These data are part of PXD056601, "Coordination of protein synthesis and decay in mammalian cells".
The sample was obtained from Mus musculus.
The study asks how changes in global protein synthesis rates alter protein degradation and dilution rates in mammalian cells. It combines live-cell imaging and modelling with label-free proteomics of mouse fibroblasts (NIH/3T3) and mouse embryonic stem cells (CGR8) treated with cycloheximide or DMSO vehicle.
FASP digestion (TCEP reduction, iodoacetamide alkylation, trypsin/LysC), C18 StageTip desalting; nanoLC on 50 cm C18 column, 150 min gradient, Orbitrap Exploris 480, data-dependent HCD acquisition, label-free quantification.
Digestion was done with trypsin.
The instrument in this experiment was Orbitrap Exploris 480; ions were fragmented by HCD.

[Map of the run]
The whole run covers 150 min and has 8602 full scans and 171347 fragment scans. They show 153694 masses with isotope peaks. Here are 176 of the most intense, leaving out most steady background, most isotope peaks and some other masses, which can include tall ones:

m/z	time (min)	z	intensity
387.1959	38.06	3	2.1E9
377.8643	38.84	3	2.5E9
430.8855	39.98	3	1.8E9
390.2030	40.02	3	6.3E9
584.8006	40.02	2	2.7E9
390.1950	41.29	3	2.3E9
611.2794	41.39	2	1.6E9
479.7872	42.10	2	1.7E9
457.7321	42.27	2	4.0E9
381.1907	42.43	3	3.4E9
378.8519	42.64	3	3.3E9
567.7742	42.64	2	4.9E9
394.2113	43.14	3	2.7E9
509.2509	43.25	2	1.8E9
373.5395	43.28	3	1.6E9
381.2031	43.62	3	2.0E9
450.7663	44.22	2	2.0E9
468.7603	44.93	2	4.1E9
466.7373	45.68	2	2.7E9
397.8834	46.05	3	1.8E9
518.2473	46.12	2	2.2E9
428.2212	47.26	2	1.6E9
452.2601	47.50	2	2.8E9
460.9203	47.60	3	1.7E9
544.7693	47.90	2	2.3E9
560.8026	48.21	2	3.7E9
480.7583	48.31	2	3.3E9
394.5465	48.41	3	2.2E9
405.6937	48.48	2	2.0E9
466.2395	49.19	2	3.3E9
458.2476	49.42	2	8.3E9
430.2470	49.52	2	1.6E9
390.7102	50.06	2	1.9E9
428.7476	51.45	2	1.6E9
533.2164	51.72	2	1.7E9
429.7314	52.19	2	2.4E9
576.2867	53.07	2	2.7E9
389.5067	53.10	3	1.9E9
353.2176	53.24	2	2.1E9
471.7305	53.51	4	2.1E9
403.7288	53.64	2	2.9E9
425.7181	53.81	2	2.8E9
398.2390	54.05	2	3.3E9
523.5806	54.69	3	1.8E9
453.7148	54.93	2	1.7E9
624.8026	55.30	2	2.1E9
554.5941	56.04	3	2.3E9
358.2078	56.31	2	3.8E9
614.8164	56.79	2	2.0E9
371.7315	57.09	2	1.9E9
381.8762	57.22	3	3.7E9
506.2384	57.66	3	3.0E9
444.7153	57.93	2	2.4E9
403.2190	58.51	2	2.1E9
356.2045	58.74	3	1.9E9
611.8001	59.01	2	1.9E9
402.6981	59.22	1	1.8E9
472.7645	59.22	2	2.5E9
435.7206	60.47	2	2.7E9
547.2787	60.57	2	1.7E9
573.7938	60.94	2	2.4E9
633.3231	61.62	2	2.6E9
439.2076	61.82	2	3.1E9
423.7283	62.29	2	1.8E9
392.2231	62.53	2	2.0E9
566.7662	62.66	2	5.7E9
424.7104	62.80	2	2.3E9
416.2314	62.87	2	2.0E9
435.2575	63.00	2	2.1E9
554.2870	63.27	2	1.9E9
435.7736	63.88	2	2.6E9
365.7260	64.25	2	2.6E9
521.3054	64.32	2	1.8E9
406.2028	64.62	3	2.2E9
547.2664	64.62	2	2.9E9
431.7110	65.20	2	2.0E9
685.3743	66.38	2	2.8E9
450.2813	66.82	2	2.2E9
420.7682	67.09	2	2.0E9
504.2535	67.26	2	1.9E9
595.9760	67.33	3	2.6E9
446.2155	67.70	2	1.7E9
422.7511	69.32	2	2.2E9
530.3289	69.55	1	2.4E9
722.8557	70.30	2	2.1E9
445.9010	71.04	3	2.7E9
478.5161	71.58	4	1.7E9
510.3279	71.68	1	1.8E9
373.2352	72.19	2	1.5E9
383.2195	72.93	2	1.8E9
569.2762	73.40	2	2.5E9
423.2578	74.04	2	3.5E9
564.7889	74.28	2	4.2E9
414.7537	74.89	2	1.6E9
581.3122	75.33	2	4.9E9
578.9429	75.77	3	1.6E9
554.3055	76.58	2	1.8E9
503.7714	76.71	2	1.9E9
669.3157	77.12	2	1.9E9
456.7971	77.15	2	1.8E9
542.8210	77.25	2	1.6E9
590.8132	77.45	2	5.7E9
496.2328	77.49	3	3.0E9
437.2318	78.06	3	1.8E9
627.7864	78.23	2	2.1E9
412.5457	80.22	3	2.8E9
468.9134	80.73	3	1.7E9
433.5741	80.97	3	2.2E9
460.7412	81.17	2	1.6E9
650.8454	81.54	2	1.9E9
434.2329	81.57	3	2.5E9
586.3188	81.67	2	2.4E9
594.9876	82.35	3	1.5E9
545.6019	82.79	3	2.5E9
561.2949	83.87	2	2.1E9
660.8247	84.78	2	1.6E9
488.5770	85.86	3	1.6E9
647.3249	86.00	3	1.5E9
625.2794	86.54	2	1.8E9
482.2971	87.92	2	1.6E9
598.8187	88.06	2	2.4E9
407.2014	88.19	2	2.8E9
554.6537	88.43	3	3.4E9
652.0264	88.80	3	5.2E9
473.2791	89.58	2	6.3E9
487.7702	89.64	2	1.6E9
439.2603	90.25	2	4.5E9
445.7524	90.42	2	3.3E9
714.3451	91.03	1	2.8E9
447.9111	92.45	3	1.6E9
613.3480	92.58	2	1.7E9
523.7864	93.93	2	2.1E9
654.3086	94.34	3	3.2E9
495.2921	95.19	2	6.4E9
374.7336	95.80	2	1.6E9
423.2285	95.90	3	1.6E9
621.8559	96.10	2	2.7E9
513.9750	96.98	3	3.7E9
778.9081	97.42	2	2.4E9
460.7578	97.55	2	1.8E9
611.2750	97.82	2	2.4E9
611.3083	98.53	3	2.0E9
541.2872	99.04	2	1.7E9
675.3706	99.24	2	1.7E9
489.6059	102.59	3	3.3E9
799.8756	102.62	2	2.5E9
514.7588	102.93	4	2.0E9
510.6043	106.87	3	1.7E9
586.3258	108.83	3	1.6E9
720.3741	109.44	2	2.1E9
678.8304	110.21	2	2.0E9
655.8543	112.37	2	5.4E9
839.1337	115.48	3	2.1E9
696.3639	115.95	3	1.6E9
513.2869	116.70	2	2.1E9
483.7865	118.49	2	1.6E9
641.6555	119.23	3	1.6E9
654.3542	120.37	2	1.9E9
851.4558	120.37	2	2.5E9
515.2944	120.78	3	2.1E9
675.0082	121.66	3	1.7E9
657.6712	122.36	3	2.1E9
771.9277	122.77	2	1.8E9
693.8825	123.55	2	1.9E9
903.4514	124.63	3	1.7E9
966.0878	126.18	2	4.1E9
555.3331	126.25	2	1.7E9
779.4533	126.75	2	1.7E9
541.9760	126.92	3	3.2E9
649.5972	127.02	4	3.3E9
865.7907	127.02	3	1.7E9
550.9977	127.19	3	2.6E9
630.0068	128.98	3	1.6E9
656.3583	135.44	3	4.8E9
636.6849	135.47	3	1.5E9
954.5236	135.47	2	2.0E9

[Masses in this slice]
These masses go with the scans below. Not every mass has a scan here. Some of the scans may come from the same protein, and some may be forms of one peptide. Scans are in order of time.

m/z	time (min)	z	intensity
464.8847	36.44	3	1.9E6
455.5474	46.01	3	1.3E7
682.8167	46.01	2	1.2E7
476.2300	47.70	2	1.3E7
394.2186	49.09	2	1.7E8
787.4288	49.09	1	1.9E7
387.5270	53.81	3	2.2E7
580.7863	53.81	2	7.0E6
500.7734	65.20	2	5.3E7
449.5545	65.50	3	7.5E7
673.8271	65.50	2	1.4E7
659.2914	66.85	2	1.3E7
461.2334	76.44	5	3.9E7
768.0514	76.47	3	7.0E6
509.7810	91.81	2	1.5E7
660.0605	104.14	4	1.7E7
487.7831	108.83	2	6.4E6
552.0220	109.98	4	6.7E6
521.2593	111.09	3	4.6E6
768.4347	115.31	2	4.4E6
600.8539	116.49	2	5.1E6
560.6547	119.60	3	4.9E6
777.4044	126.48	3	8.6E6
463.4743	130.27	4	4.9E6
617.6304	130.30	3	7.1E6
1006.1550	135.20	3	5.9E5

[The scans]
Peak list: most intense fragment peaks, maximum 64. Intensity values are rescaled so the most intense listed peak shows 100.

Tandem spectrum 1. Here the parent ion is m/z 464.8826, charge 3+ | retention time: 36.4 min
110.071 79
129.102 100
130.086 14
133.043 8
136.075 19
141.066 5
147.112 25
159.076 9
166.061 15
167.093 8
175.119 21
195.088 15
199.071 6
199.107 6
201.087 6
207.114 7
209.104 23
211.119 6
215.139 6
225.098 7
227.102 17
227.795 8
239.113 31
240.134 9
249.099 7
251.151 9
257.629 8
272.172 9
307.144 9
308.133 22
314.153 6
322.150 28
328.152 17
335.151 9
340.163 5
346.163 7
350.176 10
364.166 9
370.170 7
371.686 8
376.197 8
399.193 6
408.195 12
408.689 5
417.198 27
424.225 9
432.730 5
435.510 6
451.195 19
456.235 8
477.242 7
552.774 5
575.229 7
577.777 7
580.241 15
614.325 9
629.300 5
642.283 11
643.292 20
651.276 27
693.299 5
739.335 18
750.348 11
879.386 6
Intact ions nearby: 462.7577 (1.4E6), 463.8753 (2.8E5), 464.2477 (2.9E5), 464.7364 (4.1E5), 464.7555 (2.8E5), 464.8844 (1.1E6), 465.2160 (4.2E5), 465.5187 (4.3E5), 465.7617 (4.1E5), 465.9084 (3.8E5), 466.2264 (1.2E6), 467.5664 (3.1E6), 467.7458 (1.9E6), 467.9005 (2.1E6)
Annotation: 147.112: y(1); 307.144: y(2); 364.166: y(3); 451.195: y(4); 580.241: y(5); 651.276: y(6); 750.348: y(7); 879.386: y(8); 209.104: b(2); 346.163: b(3); 417.198: b(4); 257.629: b(5)²⁺; 643.292: b(6); 322.150: b(6)²⁺; 371.686: b(7)²⁺; 129.102: y(1)-H2O; 130.086: y(1)-NH3; 328.152: b(3)-H2O; 399.193: b(4)-H2O; 199.107: internal-PE-CO; 201.087: internal-AE; 227.102: internal-PE; 110.071: imm. H; 133.043: imm. C(cam)
Proposed peptide: HAHAPEVAESGC[Carbamidomethyl]K
Chance of being right: 99%
Other possibilities: -
Source protein: Leucine-rich repeat serine/threonine-protein kinase 2 (Lrrk2, Q5S006)

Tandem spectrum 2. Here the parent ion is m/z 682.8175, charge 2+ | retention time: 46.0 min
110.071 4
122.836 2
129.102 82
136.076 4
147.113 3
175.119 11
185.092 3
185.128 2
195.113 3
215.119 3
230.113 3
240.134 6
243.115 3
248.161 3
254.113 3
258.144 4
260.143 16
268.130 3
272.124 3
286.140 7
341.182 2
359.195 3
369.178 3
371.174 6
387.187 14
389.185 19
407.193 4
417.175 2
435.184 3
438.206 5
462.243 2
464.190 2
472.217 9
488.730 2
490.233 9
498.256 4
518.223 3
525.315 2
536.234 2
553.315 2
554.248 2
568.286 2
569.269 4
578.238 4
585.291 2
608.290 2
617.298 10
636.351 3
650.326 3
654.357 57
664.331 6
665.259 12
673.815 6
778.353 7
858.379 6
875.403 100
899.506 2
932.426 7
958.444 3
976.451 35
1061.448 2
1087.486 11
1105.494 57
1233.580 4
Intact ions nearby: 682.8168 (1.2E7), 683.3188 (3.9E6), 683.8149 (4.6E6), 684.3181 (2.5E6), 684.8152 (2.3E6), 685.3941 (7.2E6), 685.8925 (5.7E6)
Annotation: 175.119: y(1); 464.190: y(3); 578.238: y(4); 778.353: y(6); 875.403: y(7); 438.206: y(7)²⁺; 976.451: y(8); 488.730: y(8)²⁺; 1105.494: y(9); 1233.580: y(10); 617.298: y(10)²⁺; 260.143: b(2); 389.185: b(3); 490.233: b(4); 858.379: y(7)-NH3; 958.444: y(8)-H2O; 1087.486: y(9)-H2O; 608.290: y(10)-H2O²⁺; 243.115: b(2)-NH3; 371.174: b(3)-H2O; 472.217: b(4)-H2O; 569.269: b(5)-H2O; 673.815: precursor-H2O²⁺; 240.134: internal-KE-H2O; 258.144: internal-KE; 341.182: internal-KET-H2O; 359.195: internal-KET
Proposed peptide: MKETPLSNC[Carbamidomethyl]ER
Chance of being right: 99%
Other possibilities: -
Source protein: Exosome complex component RRP45 (Exosc9, Q9JHI7)

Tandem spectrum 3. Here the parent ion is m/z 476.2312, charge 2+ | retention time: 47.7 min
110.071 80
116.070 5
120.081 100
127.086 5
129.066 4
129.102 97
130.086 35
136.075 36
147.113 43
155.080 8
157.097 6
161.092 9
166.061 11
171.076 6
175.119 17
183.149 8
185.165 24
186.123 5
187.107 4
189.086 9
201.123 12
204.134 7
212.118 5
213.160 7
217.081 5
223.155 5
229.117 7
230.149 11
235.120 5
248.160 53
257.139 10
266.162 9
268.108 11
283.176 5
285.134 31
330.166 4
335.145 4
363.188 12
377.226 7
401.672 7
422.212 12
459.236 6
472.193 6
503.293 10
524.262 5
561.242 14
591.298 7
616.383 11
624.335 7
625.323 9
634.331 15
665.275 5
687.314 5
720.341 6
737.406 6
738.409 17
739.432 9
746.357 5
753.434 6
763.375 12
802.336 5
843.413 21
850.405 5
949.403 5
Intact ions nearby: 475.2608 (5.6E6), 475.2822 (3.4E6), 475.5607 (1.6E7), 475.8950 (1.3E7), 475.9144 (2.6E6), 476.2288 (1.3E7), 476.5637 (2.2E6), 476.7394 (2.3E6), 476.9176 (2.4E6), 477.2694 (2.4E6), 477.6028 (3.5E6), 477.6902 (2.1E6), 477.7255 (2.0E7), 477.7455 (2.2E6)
Annotation: 175.119: y(1); 634.331: y(6); 763.375: y(7); 850.405: y(8); 189.086: b(2); 459.236: y(4)-NH3; 171.076: b(2)-H2O; 161.092: a(2); 120.081: imm. F
Proposed peptide: TSEGTPGFR
Chance of being right: 98%
Other possibilities: -
Source protein: Leucine-rich repeat serine/threonine-protein kinase 2 (Lrrk2, Q5S006)
Probable second peptide in the scan: FHKYEEDLDTK, 3+, precursor 475.56. Ions: 147.113: y(1); 248.160: y(2); 285.134: b(2); 363.188: y(3); 591.298: y(5); 720.341: y(6); 949.403: b(7)

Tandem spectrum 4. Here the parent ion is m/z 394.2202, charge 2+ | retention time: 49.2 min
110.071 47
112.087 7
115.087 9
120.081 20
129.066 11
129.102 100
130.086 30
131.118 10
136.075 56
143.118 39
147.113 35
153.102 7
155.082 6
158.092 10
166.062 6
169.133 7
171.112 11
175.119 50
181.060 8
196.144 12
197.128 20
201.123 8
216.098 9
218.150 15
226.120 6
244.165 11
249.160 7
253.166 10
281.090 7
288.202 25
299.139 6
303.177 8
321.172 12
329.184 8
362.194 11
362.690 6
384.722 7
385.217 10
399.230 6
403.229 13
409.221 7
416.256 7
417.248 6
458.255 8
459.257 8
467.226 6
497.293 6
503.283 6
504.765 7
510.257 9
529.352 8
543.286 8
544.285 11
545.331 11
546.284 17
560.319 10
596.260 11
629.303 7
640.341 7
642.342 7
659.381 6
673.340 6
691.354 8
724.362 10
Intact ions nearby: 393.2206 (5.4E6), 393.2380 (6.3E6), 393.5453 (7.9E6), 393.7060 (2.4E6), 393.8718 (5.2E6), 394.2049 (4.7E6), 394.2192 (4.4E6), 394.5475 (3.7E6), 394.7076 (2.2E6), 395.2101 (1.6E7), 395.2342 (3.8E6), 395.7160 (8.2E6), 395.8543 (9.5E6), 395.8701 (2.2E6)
Annotation: 147.113: y(1); 244.165: y(2); 459.257: y(4); 546.284: y(5); 659.381: y(6); 129.066: b(2); 329.184: b(4); 129.102: y(1)-H2O; 130.086: y(1)-NH3; 642.342: y(6)-NH3; 385.217: precursor-H2O²⁺
Proposed peptide: AGISTNPK
Chance of being right: 98%
Other possibilities: -
Source protein: Thioredoxin reductase 2, mitochondrial (Txnrd2, Q9JLT4)

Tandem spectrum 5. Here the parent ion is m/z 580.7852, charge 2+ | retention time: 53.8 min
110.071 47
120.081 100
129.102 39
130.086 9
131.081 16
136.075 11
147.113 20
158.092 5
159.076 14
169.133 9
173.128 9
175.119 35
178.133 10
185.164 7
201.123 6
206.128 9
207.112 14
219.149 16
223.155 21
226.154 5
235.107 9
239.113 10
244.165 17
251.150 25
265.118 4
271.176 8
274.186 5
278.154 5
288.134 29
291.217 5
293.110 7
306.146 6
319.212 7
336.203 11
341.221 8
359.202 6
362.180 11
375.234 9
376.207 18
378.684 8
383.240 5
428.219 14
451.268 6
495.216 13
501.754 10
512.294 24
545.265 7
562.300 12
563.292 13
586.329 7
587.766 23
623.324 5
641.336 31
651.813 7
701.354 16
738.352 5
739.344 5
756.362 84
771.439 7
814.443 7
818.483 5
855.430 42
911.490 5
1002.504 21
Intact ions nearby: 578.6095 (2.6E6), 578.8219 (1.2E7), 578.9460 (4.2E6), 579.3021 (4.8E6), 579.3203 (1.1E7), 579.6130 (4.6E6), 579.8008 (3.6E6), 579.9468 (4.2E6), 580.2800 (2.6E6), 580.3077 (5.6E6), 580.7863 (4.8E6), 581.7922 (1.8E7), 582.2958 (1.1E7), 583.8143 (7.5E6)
Annotation: 175.119: y(1); 274.186: y(2); 375.234: y(3); 512.294: y(4); 641.336: y(5); 756.362: y(6); 378.684: y(6)²⁺; 855.430: y(7); 428.219: y(7)²⁺; 1002.504: y(8); 501.754: y(8)²⁺; 545.265: y(9)²⁺; 159.076: b(2); 306.146: b(3); 158.092: y(1)-NH3; 623.324: y(5)-H2O; 738.352: y(6)-H2O; 288.134: b(3)-H2O; 131.081: a(2); 173.128: internal-TV-CO; 201.123: internal-TV; 207.112: internal-SF-CO; 235.107: internal-SF; 239.113: internal-HT; 110.071: imm. H; 120.081: imm. F
Proposed peptide: ASFVDEHTVR
Chance of being right: 99%
Other possibilities: -
Source protein: Thioredoxin reductase 2, mitochondrial (Txnrd2, Q9JLT4)

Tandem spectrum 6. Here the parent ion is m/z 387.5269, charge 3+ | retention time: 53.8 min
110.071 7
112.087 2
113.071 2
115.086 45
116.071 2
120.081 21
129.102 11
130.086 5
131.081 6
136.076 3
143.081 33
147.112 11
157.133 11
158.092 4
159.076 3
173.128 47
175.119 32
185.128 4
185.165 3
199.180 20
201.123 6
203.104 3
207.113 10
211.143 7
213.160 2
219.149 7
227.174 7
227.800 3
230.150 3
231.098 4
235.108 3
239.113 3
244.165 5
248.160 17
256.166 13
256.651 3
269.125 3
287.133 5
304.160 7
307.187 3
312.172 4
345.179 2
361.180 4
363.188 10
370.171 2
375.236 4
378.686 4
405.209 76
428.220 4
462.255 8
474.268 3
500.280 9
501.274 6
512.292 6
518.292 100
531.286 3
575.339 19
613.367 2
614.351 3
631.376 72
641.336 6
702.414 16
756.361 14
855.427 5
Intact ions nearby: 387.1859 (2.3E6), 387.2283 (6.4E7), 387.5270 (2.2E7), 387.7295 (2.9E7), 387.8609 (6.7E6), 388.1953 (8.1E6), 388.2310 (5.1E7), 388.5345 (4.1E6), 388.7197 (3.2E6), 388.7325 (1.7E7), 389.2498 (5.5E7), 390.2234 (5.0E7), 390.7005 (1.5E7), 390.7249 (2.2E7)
The same neutral mass as scan 5, in a different charge state and at about the same time. Recurring here: scan 5's y(1), y(3), y(4), y(5), y(6), y(6)²⁺, y(7) and y(7)²⁺.
Annotation: 175.119: y(1); 375.236: y(3); 512.292: y(4); 256.651: y(4)²⁺; 641.336: y(5); 756.361: y(6); 378.686: y(6)²⁺; 855.427: y(7); 428.220: y(7)²⁺; 159.076: b(2); 405.209: b(4); 158.092: y(1)-NH3; 370.171: y(6)-NH3²⁺; 131.081: a(2); 110.071: imm. H; 112.087: imm. R-NH3; 120.081: imm. F
Proposed peptide: ASFVDEHTVR
Chance of being right: 99%
Other possibilities: -
Source protein: Thioredoxin reductase 2, mitochondrial (Txnrd2, Q9JLT4)

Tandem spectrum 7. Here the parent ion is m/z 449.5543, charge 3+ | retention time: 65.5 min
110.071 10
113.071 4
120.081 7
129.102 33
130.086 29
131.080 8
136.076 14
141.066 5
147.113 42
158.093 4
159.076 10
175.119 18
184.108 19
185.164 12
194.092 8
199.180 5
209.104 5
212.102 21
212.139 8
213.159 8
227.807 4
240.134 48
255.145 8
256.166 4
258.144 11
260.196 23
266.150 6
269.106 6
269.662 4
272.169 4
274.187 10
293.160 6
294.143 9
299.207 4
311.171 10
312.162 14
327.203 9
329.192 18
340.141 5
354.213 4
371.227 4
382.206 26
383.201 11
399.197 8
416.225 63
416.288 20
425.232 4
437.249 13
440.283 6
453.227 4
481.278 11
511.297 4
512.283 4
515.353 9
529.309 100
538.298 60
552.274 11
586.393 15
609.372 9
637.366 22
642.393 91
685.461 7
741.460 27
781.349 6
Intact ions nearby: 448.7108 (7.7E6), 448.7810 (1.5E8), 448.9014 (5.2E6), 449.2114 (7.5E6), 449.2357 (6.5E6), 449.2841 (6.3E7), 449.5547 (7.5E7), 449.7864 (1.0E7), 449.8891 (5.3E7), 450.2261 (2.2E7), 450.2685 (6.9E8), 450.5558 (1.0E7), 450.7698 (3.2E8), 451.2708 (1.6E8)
Annotation: 175.119: y(1); 274.187: y(2); 437.249: y(3); 552.274: y(4); 781.349: y(7); 453.227: b(4); 158.093: y(1)-NH3; 425.232: a(4); 110.071: imm. H; 136.076: imm. Y
Proposed peptide: LMHAIGGDDYVR
Chance of being right: 90%
Other possibilities: -
Source protein: Prenylcysteine oxidase 1 (Pcyox1, Q9CQF9)
Probable second peptide in the scan: GTVLLSGPR, 2+, precursor 450.27. Ions: 159.076: b(2); 258.144: b(3); 272.169: y(2); 329.192: y(3); 371.227: b(4); 416.225: y(4); 529.309: y(5); 642.393: y(6); 741.460: y(7)

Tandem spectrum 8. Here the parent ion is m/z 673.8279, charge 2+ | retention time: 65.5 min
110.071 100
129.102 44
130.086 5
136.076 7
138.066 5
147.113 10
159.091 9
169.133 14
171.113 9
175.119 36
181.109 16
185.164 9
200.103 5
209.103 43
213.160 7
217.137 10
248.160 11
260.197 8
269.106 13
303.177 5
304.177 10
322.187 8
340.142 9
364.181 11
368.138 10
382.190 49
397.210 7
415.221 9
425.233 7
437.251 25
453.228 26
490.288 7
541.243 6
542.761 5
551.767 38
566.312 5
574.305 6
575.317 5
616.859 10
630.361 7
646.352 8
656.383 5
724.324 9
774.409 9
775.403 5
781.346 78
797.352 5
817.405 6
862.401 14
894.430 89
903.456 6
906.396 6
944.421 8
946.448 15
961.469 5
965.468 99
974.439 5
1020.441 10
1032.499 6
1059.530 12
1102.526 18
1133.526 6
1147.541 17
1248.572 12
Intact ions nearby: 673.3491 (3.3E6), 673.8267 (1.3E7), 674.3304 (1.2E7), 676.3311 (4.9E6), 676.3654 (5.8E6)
Same neutral mass as scan 7, in a different charge state and at about the same time. Recurring here: scan 7's b(4), y(1), y(3) and y(7).
Annotation: 175.119: y(1); 437.251: y(3); 724.324: y(6); 781.346: y(7); 894.430: y(8); 965.468: y(9); 1102.526: y(10); 551.767: y(10)²⁺; 382.190: b(3); 453.228: b(4); 566.312: b(5); 542.761: y(10)-H2O²⁺; 364.181: b(3)-H2O; 217.137: a(2); 425.233: a(4); 171.113: internal-IG; 181.109: internal-HA-CO; 209.103: internal-HA; 269.106: internal-MH; 322.187: internal-HAI; 340.142: internal-MHA; 110.071: imm. H; 136.076: imm. Y
Proposed peptide: LMHAIGGDDYVR
Chance of being right: 99%
Other possibilities: -
Source protein: Prenylcysteine oxidase 1 (Pcyox1, Q9CQF9)

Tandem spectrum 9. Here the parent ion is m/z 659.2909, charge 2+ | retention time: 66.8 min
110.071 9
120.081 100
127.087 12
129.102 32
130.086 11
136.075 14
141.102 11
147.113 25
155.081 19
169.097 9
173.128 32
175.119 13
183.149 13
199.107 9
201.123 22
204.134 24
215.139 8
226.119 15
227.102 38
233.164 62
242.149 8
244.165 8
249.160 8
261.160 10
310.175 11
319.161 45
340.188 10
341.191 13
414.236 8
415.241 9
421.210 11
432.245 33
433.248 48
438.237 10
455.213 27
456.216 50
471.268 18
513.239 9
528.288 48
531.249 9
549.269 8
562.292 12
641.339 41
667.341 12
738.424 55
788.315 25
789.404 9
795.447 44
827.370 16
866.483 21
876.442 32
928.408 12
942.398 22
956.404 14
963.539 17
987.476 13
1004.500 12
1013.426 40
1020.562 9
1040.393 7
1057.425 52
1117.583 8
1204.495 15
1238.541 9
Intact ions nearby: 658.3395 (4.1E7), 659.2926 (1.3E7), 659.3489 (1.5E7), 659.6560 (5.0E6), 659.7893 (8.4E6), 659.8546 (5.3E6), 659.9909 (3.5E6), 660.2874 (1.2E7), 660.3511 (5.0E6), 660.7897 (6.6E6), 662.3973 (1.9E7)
Annotation: 147.113: y(1); 310.175: y(2); 438.237: y(3); 667.341: y(5); 827.370: y(6); 942.398: y(7); 1057.425: y(8); 1204.495: y(9); 261.160: b(2); 129.102: y(1)-H2O; 130.086: y(1)-NH3; 421.210: y(3)-NH3; 549.269: y(4)-NH3; 1040.393: y(8)-NH3; 233.164: a(2); 120.081: imm. F; 136.075: imm. Y
Proposed peptide: LFDDC[Carbamidomethyl]TQQYK
Chance of being right: 99%
Other possibilities: -
Source protein: Serine/threonine-protein phosphatase 2A 56 kDa regulatory subunit (Ppp2r5d, Q7TNL5)

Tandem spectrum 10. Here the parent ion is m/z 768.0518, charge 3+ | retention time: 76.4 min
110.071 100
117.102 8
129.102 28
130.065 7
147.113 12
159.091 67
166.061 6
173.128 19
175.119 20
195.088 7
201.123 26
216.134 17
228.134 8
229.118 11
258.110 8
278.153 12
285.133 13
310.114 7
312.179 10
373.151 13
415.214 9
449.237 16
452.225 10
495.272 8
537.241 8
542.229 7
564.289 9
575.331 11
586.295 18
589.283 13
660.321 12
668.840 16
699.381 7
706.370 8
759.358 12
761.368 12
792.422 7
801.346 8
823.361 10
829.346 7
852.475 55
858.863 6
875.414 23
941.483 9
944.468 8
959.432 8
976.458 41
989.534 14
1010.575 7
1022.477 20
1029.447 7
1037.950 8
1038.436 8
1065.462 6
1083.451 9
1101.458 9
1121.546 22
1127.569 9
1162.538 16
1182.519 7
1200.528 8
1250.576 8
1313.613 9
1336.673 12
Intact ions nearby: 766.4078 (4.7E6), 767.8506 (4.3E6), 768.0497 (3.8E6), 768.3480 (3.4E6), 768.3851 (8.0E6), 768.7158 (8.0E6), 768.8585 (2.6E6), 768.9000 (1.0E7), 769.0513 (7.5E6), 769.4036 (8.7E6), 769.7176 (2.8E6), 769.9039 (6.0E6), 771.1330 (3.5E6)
Annotation: 147.113: y(1); 278.153: y(2); 415.214: y(3); 852.475: y(7); 989.534: y(8); 495.272: y(8)²⁺; 228.134: b(2); 537.241: b(5); 829.346: b(7); 1101.458: b(11); 1200.528: b(12); 1313.613: b(13); 944.468: b(18)²⁺; 129.102: y(1)-H2O; 1083.451: b(11)-H2O; 542.229: b(11)-H2O²⁺; 1182.519: b(12)-H2O; 258.110: internal-EAG; 310.114: internal-GHD; 575.331: internal-PLNLH; 706.370: internal-PLNLHM; 110.071: imm. H
Proposed peptide: VQGHDYEAGGSVIHPLNLHMK
Chance of being right: 99%
Other possibilities: -
Source protein: Prenylcysteine oxidase 1 (Pcyox1, Q9CQF9)
Probable second peptide in the scan: ADWWTNTAHYNR, 2+, precursor 767.84. Ions: 175.119: y(1); 373.151: b(3); 452.225: y(3); 589.283: y(4); 660.321: y(5); 761.368: y(6); 875.414: y(7); 976.458: y(8); 1162.538: y(9)

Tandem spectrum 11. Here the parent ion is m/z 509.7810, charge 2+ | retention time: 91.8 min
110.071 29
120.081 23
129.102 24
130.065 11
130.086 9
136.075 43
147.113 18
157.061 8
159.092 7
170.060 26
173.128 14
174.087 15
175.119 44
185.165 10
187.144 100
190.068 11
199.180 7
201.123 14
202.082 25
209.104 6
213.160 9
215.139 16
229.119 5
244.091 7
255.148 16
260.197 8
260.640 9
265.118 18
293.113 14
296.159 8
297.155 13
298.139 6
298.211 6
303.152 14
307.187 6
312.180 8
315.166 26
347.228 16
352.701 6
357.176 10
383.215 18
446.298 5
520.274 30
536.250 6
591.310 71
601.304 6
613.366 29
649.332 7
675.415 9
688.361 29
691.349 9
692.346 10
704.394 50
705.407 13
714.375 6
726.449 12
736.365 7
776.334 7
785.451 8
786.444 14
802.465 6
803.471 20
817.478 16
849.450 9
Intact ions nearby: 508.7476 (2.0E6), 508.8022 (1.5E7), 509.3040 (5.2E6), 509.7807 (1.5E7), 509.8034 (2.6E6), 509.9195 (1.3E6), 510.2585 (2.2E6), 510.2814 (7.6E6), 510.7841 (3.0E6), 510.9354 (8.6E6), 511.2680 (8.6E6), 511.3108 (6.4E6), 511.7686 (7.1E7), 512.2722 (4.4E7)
Annotation: 175.119: y(1); 613.366: y(5); 307.187: y(5)²⁺; 726.449: y(6); 293.113: b(2); 265.118: a(2); 136.075: imm. Y
Proposed peptide: YELPEVIR
Chance of being right: 90%
Other possibilities: -
Source protein: Sodium-coupled neutral amino acid transporter 4 (Slc38a4, Q8R1S9)

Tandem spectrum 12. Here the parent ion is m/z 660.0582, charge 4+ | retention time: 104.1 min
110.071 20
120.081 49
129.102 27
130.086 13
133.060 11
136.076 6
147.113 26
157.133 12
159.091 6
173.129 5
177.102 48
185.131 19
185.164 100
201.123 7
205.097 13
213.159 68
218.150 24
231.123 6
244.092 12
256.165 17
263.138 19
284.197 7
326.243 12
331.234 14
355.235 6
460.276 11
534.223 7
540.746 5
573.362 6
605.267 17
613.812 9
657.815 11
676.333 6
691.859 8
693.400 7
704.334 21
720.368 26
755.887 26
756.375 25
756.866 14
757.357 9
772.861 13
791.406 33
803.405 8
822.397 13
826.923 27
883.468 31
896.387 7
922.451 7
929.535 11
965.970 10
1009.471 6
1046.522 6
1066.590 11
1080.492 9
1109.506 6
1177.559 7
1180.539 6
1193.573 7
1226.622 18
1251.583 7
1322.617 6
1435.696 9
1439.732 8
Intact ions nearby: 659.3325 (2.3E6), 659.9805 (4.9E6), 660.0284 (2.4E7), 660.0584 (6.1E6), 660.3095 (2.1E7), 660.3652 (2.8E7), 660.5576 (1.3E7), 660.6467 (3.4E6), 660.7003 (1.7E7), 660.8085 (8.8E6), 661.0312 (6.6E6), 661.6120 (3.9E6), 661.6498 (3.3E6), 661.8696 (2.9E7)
Annotation: 147.113: y(1); 1046.522: y(9); 1177.559: y(10); 657.815: y(11)²⁺; 772.861: y(13)²⁺; 822.397: y(14)²⁺; 922.451: y(16)²⁺; 965.970: y(17)²⁺; 205.097: b(2); 129.102: y(1)-H2O; 130.086: y(1)-NH3; 177.102: a(2); 110.071: imm. H; 120.081: imm. F
Proposed peptide: GFDQQMSSLVTEHMESHGTQFLK
Chance of being right: 90%
Other possibilities: -
Source protein: Thioredoxin reductase 2, mitochondrial (Txnrd2, Q9JLT4)
Probable second peptide in the scan: IVLAAAGGVC[Carbamidomethyl]HNELLELAK, 3+, precursor 660.03. Ions: 213.159: b(2); 218.150: y(2); 326.243: b(3); 331.234: y(3); 460.276: y(4); 573.362: y(5); 1066.590: y(9); 1226.622: y(10); 1439.732: y(13)

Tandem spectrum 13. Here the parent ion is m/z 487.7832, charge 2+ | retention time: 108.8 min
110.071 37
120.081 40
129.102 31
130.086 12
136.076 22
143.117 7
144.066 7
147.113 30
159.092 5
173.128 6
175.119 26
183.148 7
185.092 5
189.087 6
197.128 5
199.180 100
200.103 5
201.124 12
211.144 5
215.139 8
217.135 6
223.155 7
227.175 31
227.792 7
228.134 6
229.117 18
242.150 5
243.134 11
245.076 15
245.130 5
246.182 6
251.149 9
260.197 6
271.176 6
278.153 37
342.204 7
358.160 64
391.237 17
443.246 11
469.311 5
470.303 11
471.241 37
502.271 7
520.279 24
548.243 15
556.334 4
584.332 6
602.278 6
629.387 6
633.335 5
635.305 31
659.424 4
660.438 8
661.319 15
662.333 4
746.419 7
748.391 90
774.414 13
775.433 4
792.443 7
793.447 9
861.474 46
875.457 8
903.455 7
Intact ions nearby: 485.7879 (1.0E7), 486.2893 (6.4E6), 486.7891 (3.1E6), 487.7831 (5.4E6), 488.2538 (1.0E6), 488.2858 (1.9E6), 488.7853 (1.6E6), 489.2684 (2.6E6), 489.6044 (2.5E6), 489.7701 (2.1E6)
Annotation: 147.113: y(1); 278.153: y(2); 391.237: y(3); 520.279: y(4); 635.305: y(5); 748.391: y(6); 861.474: y(7); 227.175: b(2); 584.332: b(5); 129.102: y(1)-H2O; 130.086: y(1)-NH3; 502.271: y(4)-H2O; 199.180: a(2); 556.334: a(5); 201.124: internal-LD-CO; 215.139: internal-EL-CO; 217.135: internal-LM-CO; 229.117: internal-LD; 243.134: internal-EL; 245.076: internal-DE; 245.130: internal-LM; 342.204: internal-LLD; 358.160: internal-LDE; 471.241: internal-LLDE
Proposed peptide: ILLDELMK
Chance of being right: 99%
Other possibilities: -
Source protein: Leucine-rich repeat serine/threonine-protein kinase 2 (Lrrk2, Q5S006)

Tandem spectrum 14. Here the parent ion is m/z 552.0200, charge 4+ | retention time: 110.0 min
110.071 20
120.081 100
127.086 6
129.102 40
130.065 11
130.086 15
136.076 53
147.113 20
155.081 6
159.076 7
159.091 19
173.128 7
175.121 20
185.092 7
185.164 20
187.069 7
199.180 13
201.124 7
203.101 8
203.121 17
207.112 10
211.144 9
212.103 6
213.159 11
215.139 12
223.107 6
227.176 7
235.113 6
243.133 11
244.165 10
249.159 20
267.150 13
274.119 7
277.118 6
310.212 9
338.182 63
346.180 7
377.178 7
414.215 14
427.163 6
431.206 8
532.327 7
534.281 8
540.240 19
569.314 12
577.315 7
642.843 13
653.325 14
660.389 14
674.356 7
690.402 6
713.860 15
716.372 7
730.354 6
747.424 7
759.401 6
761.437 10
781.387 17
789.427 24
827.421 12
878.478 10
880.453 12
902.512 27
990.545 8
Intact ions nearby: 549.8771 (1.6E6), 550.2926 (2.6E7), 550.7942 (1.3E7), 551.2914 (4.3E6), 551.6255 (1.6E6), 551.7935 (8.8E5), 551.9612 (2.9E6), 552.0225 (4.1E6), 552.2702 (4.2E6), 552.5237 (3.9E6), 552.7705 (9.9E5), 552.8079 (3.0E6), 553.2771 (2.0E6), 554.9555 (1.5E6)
Annotation: 147.113: y(1); 747.424: y(6); 990.545: y(8); 569.314: y(9)²⁺; 642.843: y(10)²⁺; 716.372: y(11)²⁺; 129.102: y(1)-H2O; 130.086: y(1)-NH3; 203.121: a(2); 120.081: imm. F; 159.091: imm. W
Proposed peptide: MVDGWNAFFFDKTEELKK
Chance of being right: 90%
Other possibilities: -
Source protein: Terminal uridylyltransferase 4 (Tut4, B2RX14)
Probable second peptide in the scan: TTLEQLLMR, 2+, precursor 552.81. Ions: 203.101: b(2); 532.327: y(4); 660.389: y(5); 789.427: y(6); 902.512: y(7)

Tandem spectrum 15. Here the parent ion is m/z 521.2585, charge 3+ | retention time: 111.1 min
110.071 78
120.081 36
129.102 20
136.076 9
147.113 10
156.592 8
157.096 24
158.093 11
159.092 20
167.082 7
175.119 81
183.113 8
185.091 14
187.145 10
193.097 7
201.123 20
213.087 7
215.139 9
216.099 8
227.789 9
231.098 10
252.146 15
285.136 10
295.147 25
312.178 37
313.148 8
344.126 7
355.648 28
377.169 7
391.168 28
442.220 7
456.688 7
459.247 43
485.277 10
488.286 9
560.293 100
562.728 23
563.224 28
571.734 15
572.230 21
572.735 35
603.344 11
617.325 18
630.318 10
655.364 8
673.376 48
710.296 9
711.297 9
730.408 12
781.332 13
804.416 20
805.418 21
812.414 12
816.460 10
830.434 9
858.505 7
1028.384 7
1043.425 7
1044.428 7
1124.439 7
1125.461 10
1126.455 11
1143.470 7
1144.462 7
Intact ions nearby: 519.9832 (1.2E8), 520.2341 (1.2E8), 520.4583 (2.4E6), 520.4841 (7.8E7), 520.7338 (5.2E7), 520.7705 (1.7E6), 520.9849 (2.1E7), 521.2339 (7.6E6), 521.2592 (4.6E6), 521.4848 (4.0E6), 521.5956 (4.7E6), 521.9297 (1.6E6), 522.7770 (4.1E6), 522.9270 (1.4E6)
Annotation: 175.119: y(1); 488.286: y(4); 617.325: y(5); 730.408: y(6); 858.505: y(7); 158.093: y(1)-NH3; 485.277: y(8)-NH3²⁺; 231.098: a(2); 159.092: imm. W
Proposed peptide: EEMWQKIEELAR
Chance of being right: 90%
Other possibilities: -
Source protein: Serine/threonine-protein phosphatase 2A 56 kDa regulatory subunit (Ppp2r5d, Q7TNL5)
Probable second peptide in the scan: PSQMEHAMETMMLTFHR, 4+, precursor 519.98. Ions: 185.091: b(2); 312.178: y(2); 313.148: b(3); 459.247: y(3); 560.293: y(4); 673.376: y(5); 710.296: b(6); 781.332: b(7); 804.416: y(6)

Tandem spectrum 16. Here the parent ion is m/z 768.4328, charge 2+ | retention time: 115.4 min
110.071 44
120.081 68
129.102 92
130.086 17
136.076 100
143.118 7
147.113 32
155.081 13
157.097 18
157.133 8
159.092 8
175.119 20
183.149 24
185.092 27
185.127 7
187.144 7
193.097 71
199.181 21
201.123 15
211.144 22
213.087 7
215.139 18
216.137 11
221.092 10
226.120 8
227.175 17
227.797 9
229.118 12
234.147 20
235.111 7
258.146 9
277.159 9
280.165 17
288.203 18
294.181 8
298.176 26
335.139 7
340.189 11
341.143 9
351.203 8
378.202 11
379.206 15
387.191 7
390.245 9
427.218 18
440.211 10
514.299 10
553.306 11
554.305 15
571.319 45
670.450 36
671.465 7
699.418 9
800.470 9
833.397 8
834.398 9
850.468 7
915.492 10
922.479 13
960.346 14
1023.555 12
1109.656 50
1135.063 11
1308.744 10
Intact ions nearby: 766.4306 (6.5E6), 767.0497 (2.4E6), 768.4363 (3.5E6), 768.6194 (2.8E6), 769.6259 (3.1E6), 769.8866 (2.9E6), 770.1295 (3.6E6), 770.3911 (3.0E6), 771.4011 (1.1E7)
Annotation: 147.113: y(1); 670.450: y(6); 1109.656: y(10); 185.092: b(2); 298.176: b(3); 427.218: b(4); 129.102: y(1)-H2O; 130.086: y(1)-NH3; 280.165: b(3)-H2O; 157.097: a(2)
Proposed peptide: SPLEPENVPSLLLK
Chance of being right: 90%
Other possibilities: -
Source protein: Terminal uridylyltransferase 4 (Tut4, B2RX14)

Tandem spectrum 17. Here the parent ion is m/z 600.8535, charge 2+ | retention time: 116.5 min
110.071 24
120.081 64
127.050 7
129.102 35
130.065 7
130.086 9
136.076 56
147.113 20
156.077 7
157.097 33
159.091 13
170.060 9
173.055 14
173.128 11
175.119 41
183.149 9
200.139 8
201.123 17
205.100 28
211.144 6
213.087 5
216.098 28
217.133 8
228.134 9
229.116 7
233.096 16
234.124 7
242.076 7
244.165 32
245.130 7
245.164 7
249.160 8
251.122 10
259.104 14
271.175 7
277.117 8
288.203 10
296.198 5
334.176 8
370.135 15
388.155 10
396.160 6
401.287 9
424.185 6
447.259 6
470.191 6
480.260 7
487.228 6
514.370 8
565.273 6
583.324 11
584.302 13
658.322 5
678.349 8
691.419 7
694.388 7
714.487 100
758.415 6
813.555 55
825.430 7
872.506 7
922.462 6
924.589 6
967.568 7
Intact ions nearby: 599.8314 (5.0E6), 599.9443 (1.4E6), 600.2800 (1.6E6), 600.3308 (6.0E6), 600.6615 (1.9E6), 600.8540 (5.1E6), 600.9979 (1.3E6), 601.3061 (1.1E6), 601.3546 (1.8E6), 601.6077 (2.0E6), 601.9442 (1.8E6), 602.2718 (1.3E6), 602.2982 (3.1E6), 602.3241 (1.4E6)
Annotation: 175.119: y(1); 288.203: y(2); 401.287: y(3); 514.370: y(4); 714.487: y(6); 813.555: y(7); 173.055: b(2); 271.175: y(2)-NH3; 924.589: y(8)-NH3; 242.076: b(3)-H2O; 370.135: b(4)-H2O; 470.191: b(5)-NH3
Proposed peptide: GDSQVISLLLR
Chance of being right: 99%
Other possibilities: -
Source protein: Leucine-rich repeat serine/threonine-protein kinase 2 (Lrrk2, Q5S006)

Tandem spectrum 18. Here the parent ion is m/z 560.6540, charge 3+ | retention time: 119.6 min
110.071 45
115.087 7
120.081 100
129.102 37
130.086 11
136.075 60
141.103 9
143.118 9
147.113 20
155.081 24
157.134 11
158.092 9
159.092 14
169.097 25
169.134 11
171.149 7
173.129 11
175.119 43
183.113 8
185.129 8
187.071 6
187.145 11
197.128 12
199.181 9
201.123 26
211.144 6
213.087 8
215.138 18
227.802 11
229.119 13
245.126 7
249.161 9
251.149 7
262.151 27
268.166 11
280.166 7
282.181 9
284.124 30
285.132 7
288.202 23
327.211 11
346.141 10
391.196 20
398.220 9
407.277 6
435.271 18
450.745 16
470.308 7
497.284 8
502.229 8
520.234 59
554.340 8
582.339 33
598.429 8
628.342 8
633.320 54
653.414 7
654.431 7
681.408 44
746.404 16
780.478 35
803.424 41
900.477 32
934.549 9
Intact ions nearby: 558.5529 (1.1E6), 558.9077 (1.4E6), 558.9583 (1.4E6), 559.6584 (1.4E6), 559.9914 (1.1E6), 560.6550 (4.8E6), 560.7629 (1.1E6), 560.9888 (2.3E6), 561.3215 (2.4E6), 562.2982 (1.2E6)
Annotation: 175.119: y(1); 262.151: y(2); 391.196: y(3); 520.234: y(4); 633.320: y(5); 746.404: y(6); 803.424: y(7); 900.477: y(8); 450.745: y(8)²⁺; 185.129: b(2); 435.271: b(4); 582.339: b(5); 681.408: b(6); 780.478: b(7); 934.549: b(9); 158.092: y(1)-NH3; 245.126: y(2)-NH3; 502.229: y(4)-H2O; 157.134: a(2); 407.277: a(4); 554.340: a(5); 653.414: a(6); 155.081: internal-PG; 169.134: internal-VP-CO; 197.128: internal-VP; 251.149: internal-LH; 268.166: internal-PGL; 285.132: internal-HF; 398.220: internal-LHF; 497.284: internal-LHFV; 110.071: imm. H; 120.081: imm. F
Proposed peptide: AILHFVVPGLLEESR
Chance of being right: 99%
Other possibilities: -
Source protein: Leucine-rich repeat serine/threonine-protein kinase 2 (Lrrk2, Q5S006)

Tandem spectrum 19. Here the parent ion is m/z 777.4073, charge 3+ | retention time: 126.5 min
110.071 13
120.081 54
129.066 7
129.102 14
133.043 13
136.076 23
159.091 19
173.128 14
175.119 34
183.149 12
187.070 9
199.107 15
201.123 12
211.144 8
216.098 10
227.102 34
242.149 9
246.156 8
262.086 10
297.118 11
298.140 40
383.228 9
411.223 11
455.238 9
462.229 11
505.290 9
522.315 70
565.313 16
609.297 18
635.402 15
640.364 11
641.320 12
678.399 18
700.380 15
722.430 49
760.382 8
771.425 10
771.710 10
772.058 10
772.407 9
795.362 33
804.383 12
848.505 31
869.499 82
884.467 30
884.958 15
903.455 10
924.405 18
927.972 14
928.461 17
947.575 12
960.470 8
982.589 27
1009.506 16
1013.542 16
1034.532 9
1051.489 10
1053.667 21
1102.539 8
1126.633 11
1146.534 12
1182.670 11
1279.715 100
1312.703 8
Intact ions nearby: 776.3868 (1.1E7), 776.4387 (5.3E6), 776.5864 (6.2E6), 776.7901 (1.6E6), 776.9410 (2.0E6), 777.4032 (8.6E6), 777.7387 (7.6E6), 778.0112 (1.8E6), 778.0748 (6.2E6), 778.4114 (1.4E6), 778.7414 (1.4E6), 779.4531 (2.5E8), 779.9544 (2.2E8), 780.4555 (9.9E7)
Annotation: 175.119: y(1); 522.315: y(4); 635.402: y(5); 722.430: y(6); 869.499: y(7); 982.589: y(8); 1182.670: y(10); 1279.715: y(11); 640.364: y(11)²⁺; 201.123: b(2); 1051.489: b(9); 505.290: y(4)-NH3; 173.128: a(2); 183.149: internal-IP-CO; 199.107: internal-PE-CO; 211.144: internal-IP; 216.098: internal-SQ; 227.102: internal-PE; 262.086: internal-TC[Carbamidomethyl]; 298.140: internal-PEA; 411.223: internal-IPEA; 110.071: imm. H; 120.081: imm. F; 133.043: imm. C(cam)
Proposed peptide: LSQNSFTC[Carbamidomethyl]IPEAIFSLPHLR
Chance of being right: 90%
Other possibilities: -
Source protein: Leucine-rich repeat serine/threonine-protein kinase 2 (Lrrk2, Q5S006)
Probable second peptide in the scan: AFVHWYVGEGMEEGEFSEAR, 3+, precursor 777.34. Ions: 246.156: y(2); 455.238: b(4); 462.229: y(4); 609.297: y(5); 641.320: b(5); 795.362: y(7); 804.383: b(6); 903.455: b(7); 924.405: y(8); 960.470: b(8); 1146.534: b(10)

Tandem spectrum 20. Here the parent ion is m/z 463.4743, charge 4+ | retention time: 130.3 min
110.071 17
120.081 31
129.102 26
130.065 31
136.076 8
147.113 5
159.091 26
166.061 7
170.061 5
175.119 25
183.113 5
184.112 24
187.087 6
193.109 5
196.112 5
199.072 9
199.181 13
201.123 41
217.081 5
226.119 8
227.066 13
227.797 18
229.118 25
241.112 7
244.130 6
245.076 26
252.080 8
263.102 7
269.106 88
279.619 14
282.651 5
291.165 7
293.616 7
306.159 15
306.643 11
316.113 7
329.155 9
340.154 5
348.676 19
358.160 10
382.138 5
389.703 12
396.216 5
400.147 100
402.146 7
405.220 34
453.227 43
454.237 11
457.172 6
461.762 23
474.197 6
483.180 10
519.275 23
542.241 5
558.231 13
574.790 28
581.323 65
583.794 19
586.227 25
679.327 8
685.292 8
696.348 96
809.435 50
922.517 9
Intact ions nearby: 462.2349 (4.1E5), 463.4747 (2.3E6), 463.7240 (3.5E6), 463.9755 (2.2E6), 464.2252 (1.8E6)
Annotation: 175.119: y(1); 306.159: y(2); 453.227: y(3); 581.323: y(4); 291.165: y(4)²⁺; 696.348: y(5); 348.676: y(5)²⁺; 809.435: y(6); 405.220: y(6)²⁺; 922.517: y(7); 461.762: y(7)²⁺; 519.275: y(8)²⁺; 583.794: y(9)²⁺; 269.106: b(2); 400.147: b(3); 586.227: b(4); 293.616: b(4)²⁺; 685.292: b(5); 282.651: y(4)-NH3²⁺; 679.327: y(5)-NH3; 396.216: y(6)-H2O²⁺; 574.790: y(9)-H2O²⁺; 382.138: b(3)-H2O; 241.112: a(2); 558.231: a(4); 201.123: internal-VE-CO; 217.081: internal-ED-CO; 227.066: internal-ED-H2O; 229.118: internal-VE; 244.130: internal-DK; 245.076: internal-ED; 358.160: internal-EDL; 110.071: imm. H; 120.081: imm. F; 159.091: imm. W
Proposed peptide: MHMWVEDLLDKFMR
Chance of being right: 99%
Other possibilities: -
Source protein: Prenylcysteine oxidase 1 (Pcyox1, Q9CQF9)

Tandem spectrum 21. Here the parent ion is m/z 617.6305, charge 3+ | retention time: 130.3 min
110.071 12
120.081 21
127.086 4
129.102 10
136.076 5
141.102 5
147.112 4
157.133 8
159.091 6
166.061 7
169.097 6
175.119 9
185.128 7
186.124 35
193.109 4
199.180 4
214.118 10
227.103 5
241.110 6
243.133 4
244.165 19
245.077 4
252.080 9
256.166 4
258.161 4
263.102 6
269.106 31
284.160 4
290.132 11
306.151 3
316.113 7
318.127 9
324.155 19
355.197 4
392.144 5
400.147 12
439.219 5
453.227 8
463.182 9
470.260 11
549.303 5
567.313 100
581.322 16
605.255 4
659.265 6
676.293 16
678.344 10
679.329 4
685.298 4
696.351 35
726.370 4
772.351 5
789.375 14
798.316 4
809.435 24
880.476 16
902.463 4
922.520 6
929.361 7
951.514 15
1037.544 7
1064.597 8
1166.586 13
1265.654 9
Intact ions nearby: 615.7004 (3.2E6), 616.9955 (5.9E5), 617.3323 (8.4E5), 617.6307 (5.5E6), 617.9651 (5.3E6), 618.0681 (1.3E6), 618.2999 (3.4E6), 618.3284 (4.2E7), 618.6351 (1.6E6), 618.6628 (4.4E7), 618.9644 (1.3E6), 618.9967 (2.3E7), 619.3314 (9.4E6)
Same neutral mass as scan 20, at another charge and at about the same time. Recurring here: that scan's b(3), b(5), y(1), y(3), y(4), y(5), y(6) and y(7).
Annotation: 175.119: y(1); 453.227: y(3); 581.322: y(4); 696.351: y(5); 809.435: y(6); 922.520: y(7); 1037.544: y(8); 1166.586: y(9); 1265.654: y(10); 726.370: y(11)²⁺; 269.106: b(2); 400.147: b(3); 685.298: b(5); 929.361: b(7); 678.344: y(5)-H2O; 241.110: a(2); 110.071: imm. H; 120.081: imm. F; 159.091: imm. W
Proposed peptide: MHMWVEDLLDKFMR
Chance of being right: 99%
Other possibilities: -
Source protein: Prenylcysteine oxidase 1 (Pcyox1, Q9CQF9)
Probable second peptide in the scan: NVFDEAILAALEPPEPK, 3+, precursor 618.33. Ions: 147.112: y(1); 214.118: b(2); 244.165: y(2); 470.260: y(4); 567.313: y(5); 605.255: b(5); 676.293: b(6); 789.375: b(7); 880.476: y(8); 902.463: b(8); 951.514: y(9); 1064.597: y(10)

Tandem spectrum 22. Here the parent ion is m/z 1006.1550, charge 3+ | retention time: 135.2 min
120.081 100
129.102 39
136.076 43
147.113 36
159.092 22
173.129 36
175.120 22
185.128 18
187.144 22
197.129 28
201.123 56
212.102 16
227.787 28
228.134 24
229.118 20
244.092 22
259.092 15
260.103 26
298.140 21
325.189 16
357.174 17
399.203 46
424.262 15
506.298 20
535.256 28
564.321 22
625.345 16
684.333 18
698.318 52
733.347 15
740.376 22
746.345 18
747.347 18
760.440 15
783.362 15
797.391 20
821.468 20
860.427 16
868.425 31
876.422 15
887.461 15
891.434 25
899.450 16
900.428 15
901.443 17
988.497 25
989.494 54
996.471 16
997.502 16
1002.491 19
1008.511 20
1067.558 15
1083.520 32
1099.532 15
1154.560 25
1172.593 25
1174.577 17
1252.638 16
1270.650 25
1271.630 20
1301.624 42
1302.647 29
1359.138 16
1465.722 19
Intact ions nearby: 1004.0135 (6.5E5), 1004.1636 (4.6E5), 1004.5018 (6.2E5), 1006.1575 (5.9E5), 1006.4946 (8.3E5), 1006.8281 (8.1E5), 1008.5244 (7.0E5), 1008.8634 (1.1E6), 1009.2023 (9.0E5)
Annotation: 147.113: y(1); 535.256: y(4); 698.318: y(5); 797.391: y(6); 399.203: y(6)²⁺; 868.425: y(7); 996.471: y(8); 1083.520: y(9); 1154.560: y(10); 1301.624: y(11); 899.450: b(9); 129.102: y(1)-H2O; 325.189: b(4)-H2O; 424.262: b(5)-H2O; 1270.650: b(12)-H2O; 1271.630: b(12)-NH3; 120.081: imm. F; 136.076: imm. Y
Proposed peptide: AGLTVNDIDIFEINEAFASQAVYC[Carbamidomethyl]VEK
Chance of being right: 90%
Other possibilities: -
Source protein: 3-ketoacyl-CoA thiolase A, peroxisomal (Acaa1a, Q921H8) (or a close relative)

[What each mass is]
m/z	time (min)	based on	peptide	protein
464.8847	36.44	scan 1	HAHAPEVAESGC[Carbamidomethyl]K	Lrrk2
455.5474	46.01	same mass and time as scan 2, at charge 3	MKETPLSNC[Carbamidomethyl]ER	Exosc9
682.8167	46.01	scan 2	MKETPLSNC[Carbamidomethyl]ER	Exosc9
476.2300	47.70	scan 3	TSEGTPGFR	Lrrk2
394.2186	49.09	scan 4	AGISTNPK	Txnrd2
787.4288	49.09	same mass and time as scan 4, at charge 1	AGISTNPK	Txnrd2
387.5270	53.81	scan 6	ASFVDEHTVR	Txnrd2
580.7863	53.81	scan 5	ASFVDEHTVR	Txnrd2
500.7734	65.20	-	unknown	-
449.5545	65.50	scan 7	LMHAIGGDDYVR	Pcyox1
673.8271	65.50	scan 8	LMHAIGGDDYVR	Pcyox1
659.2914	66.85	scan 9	LFDDC[Carbamidomethyl]TQQYK	Ppp2r5d
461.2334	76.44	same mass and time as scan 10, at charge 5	VQGHDYEAGGSVIHPLNLHMK	Pcyox1
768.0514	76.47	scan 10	VQGHDYEAGGSVIHPLNLHMK	Pcyox1
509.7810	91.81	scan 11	YELPEVIR	Slc38a4
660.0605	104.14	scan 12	GFDQQMSSLVTEHMESHGTQFLK	Txnrd2
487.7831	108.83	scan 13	ILLDELMK	Lrrk2
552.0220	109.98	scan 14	MVDGWNAFFFDKTEELKK	Tut4
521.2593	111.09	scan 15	EEMWQKIEELAR	Ppp2r5d
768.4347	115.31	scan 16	SPLEPENVPSLLLK	Tut4
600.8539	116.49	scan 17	GDSQVISLLLR	Lrrk2
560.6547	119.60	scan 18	AILHFVVPGLLEESR	Lrrk2
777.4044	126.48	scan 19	LSQNSFTC[Carbamidomethyl]IPEAIFSLPHLR	Lrrk2
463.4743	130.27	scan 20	MHMWVEDLLDKFMR	Pcyox1
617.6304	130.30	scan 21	MHMWVEDLLDKFMR	Pcyox1
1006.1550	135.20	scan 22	AGLTVNDIDIFEINEAFASQAVYC[Carbamidomethyl]VEK	Acaa1a (or a close relative)

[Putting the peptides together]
- Scans 1, 3, 13, 17, 18 and 19: 6 peptides of Leucine-rich repeat serine/threonine-protein kinase 2 (Lrrk2, Q5S006). These scans cover residues 454-466, 509-523, 782-792, 1180-1199, 1825-1832 and 2031-2039 of its 2527 residues.
- Scans 4, 5, 6 and 12: 3 peptides of Thioredoxin reductase 2, mitochondrial (Txnrd2, Q9JLT4). These scans cover residues 159-168, 255-277 and 330-337 of its 524 residues.
- Scans 7, 8, 10, 20 and 21: 3 peptides of Prenylcysteine oxidase 1 (Pcyox1, Q9CQF9). These scans cover residues 80-100, 152-165 and 182-193 of its 505 residues.
- Scans 9 and 15: 2 peptides of Serine/threonine-protein phosphatase 2A 56 kDa regulatory subunit (Ppp2r5d, Q7TNL5). These scans cover residues 473-482 and 496-507 of its 595 residues.
- Scans 14 and 16: 2 peptides of Terminal uridylyltransferase 4 (Tut4, B2RX14). These scans cover residues 176-189 and 1173-1190 of its 1644 residues.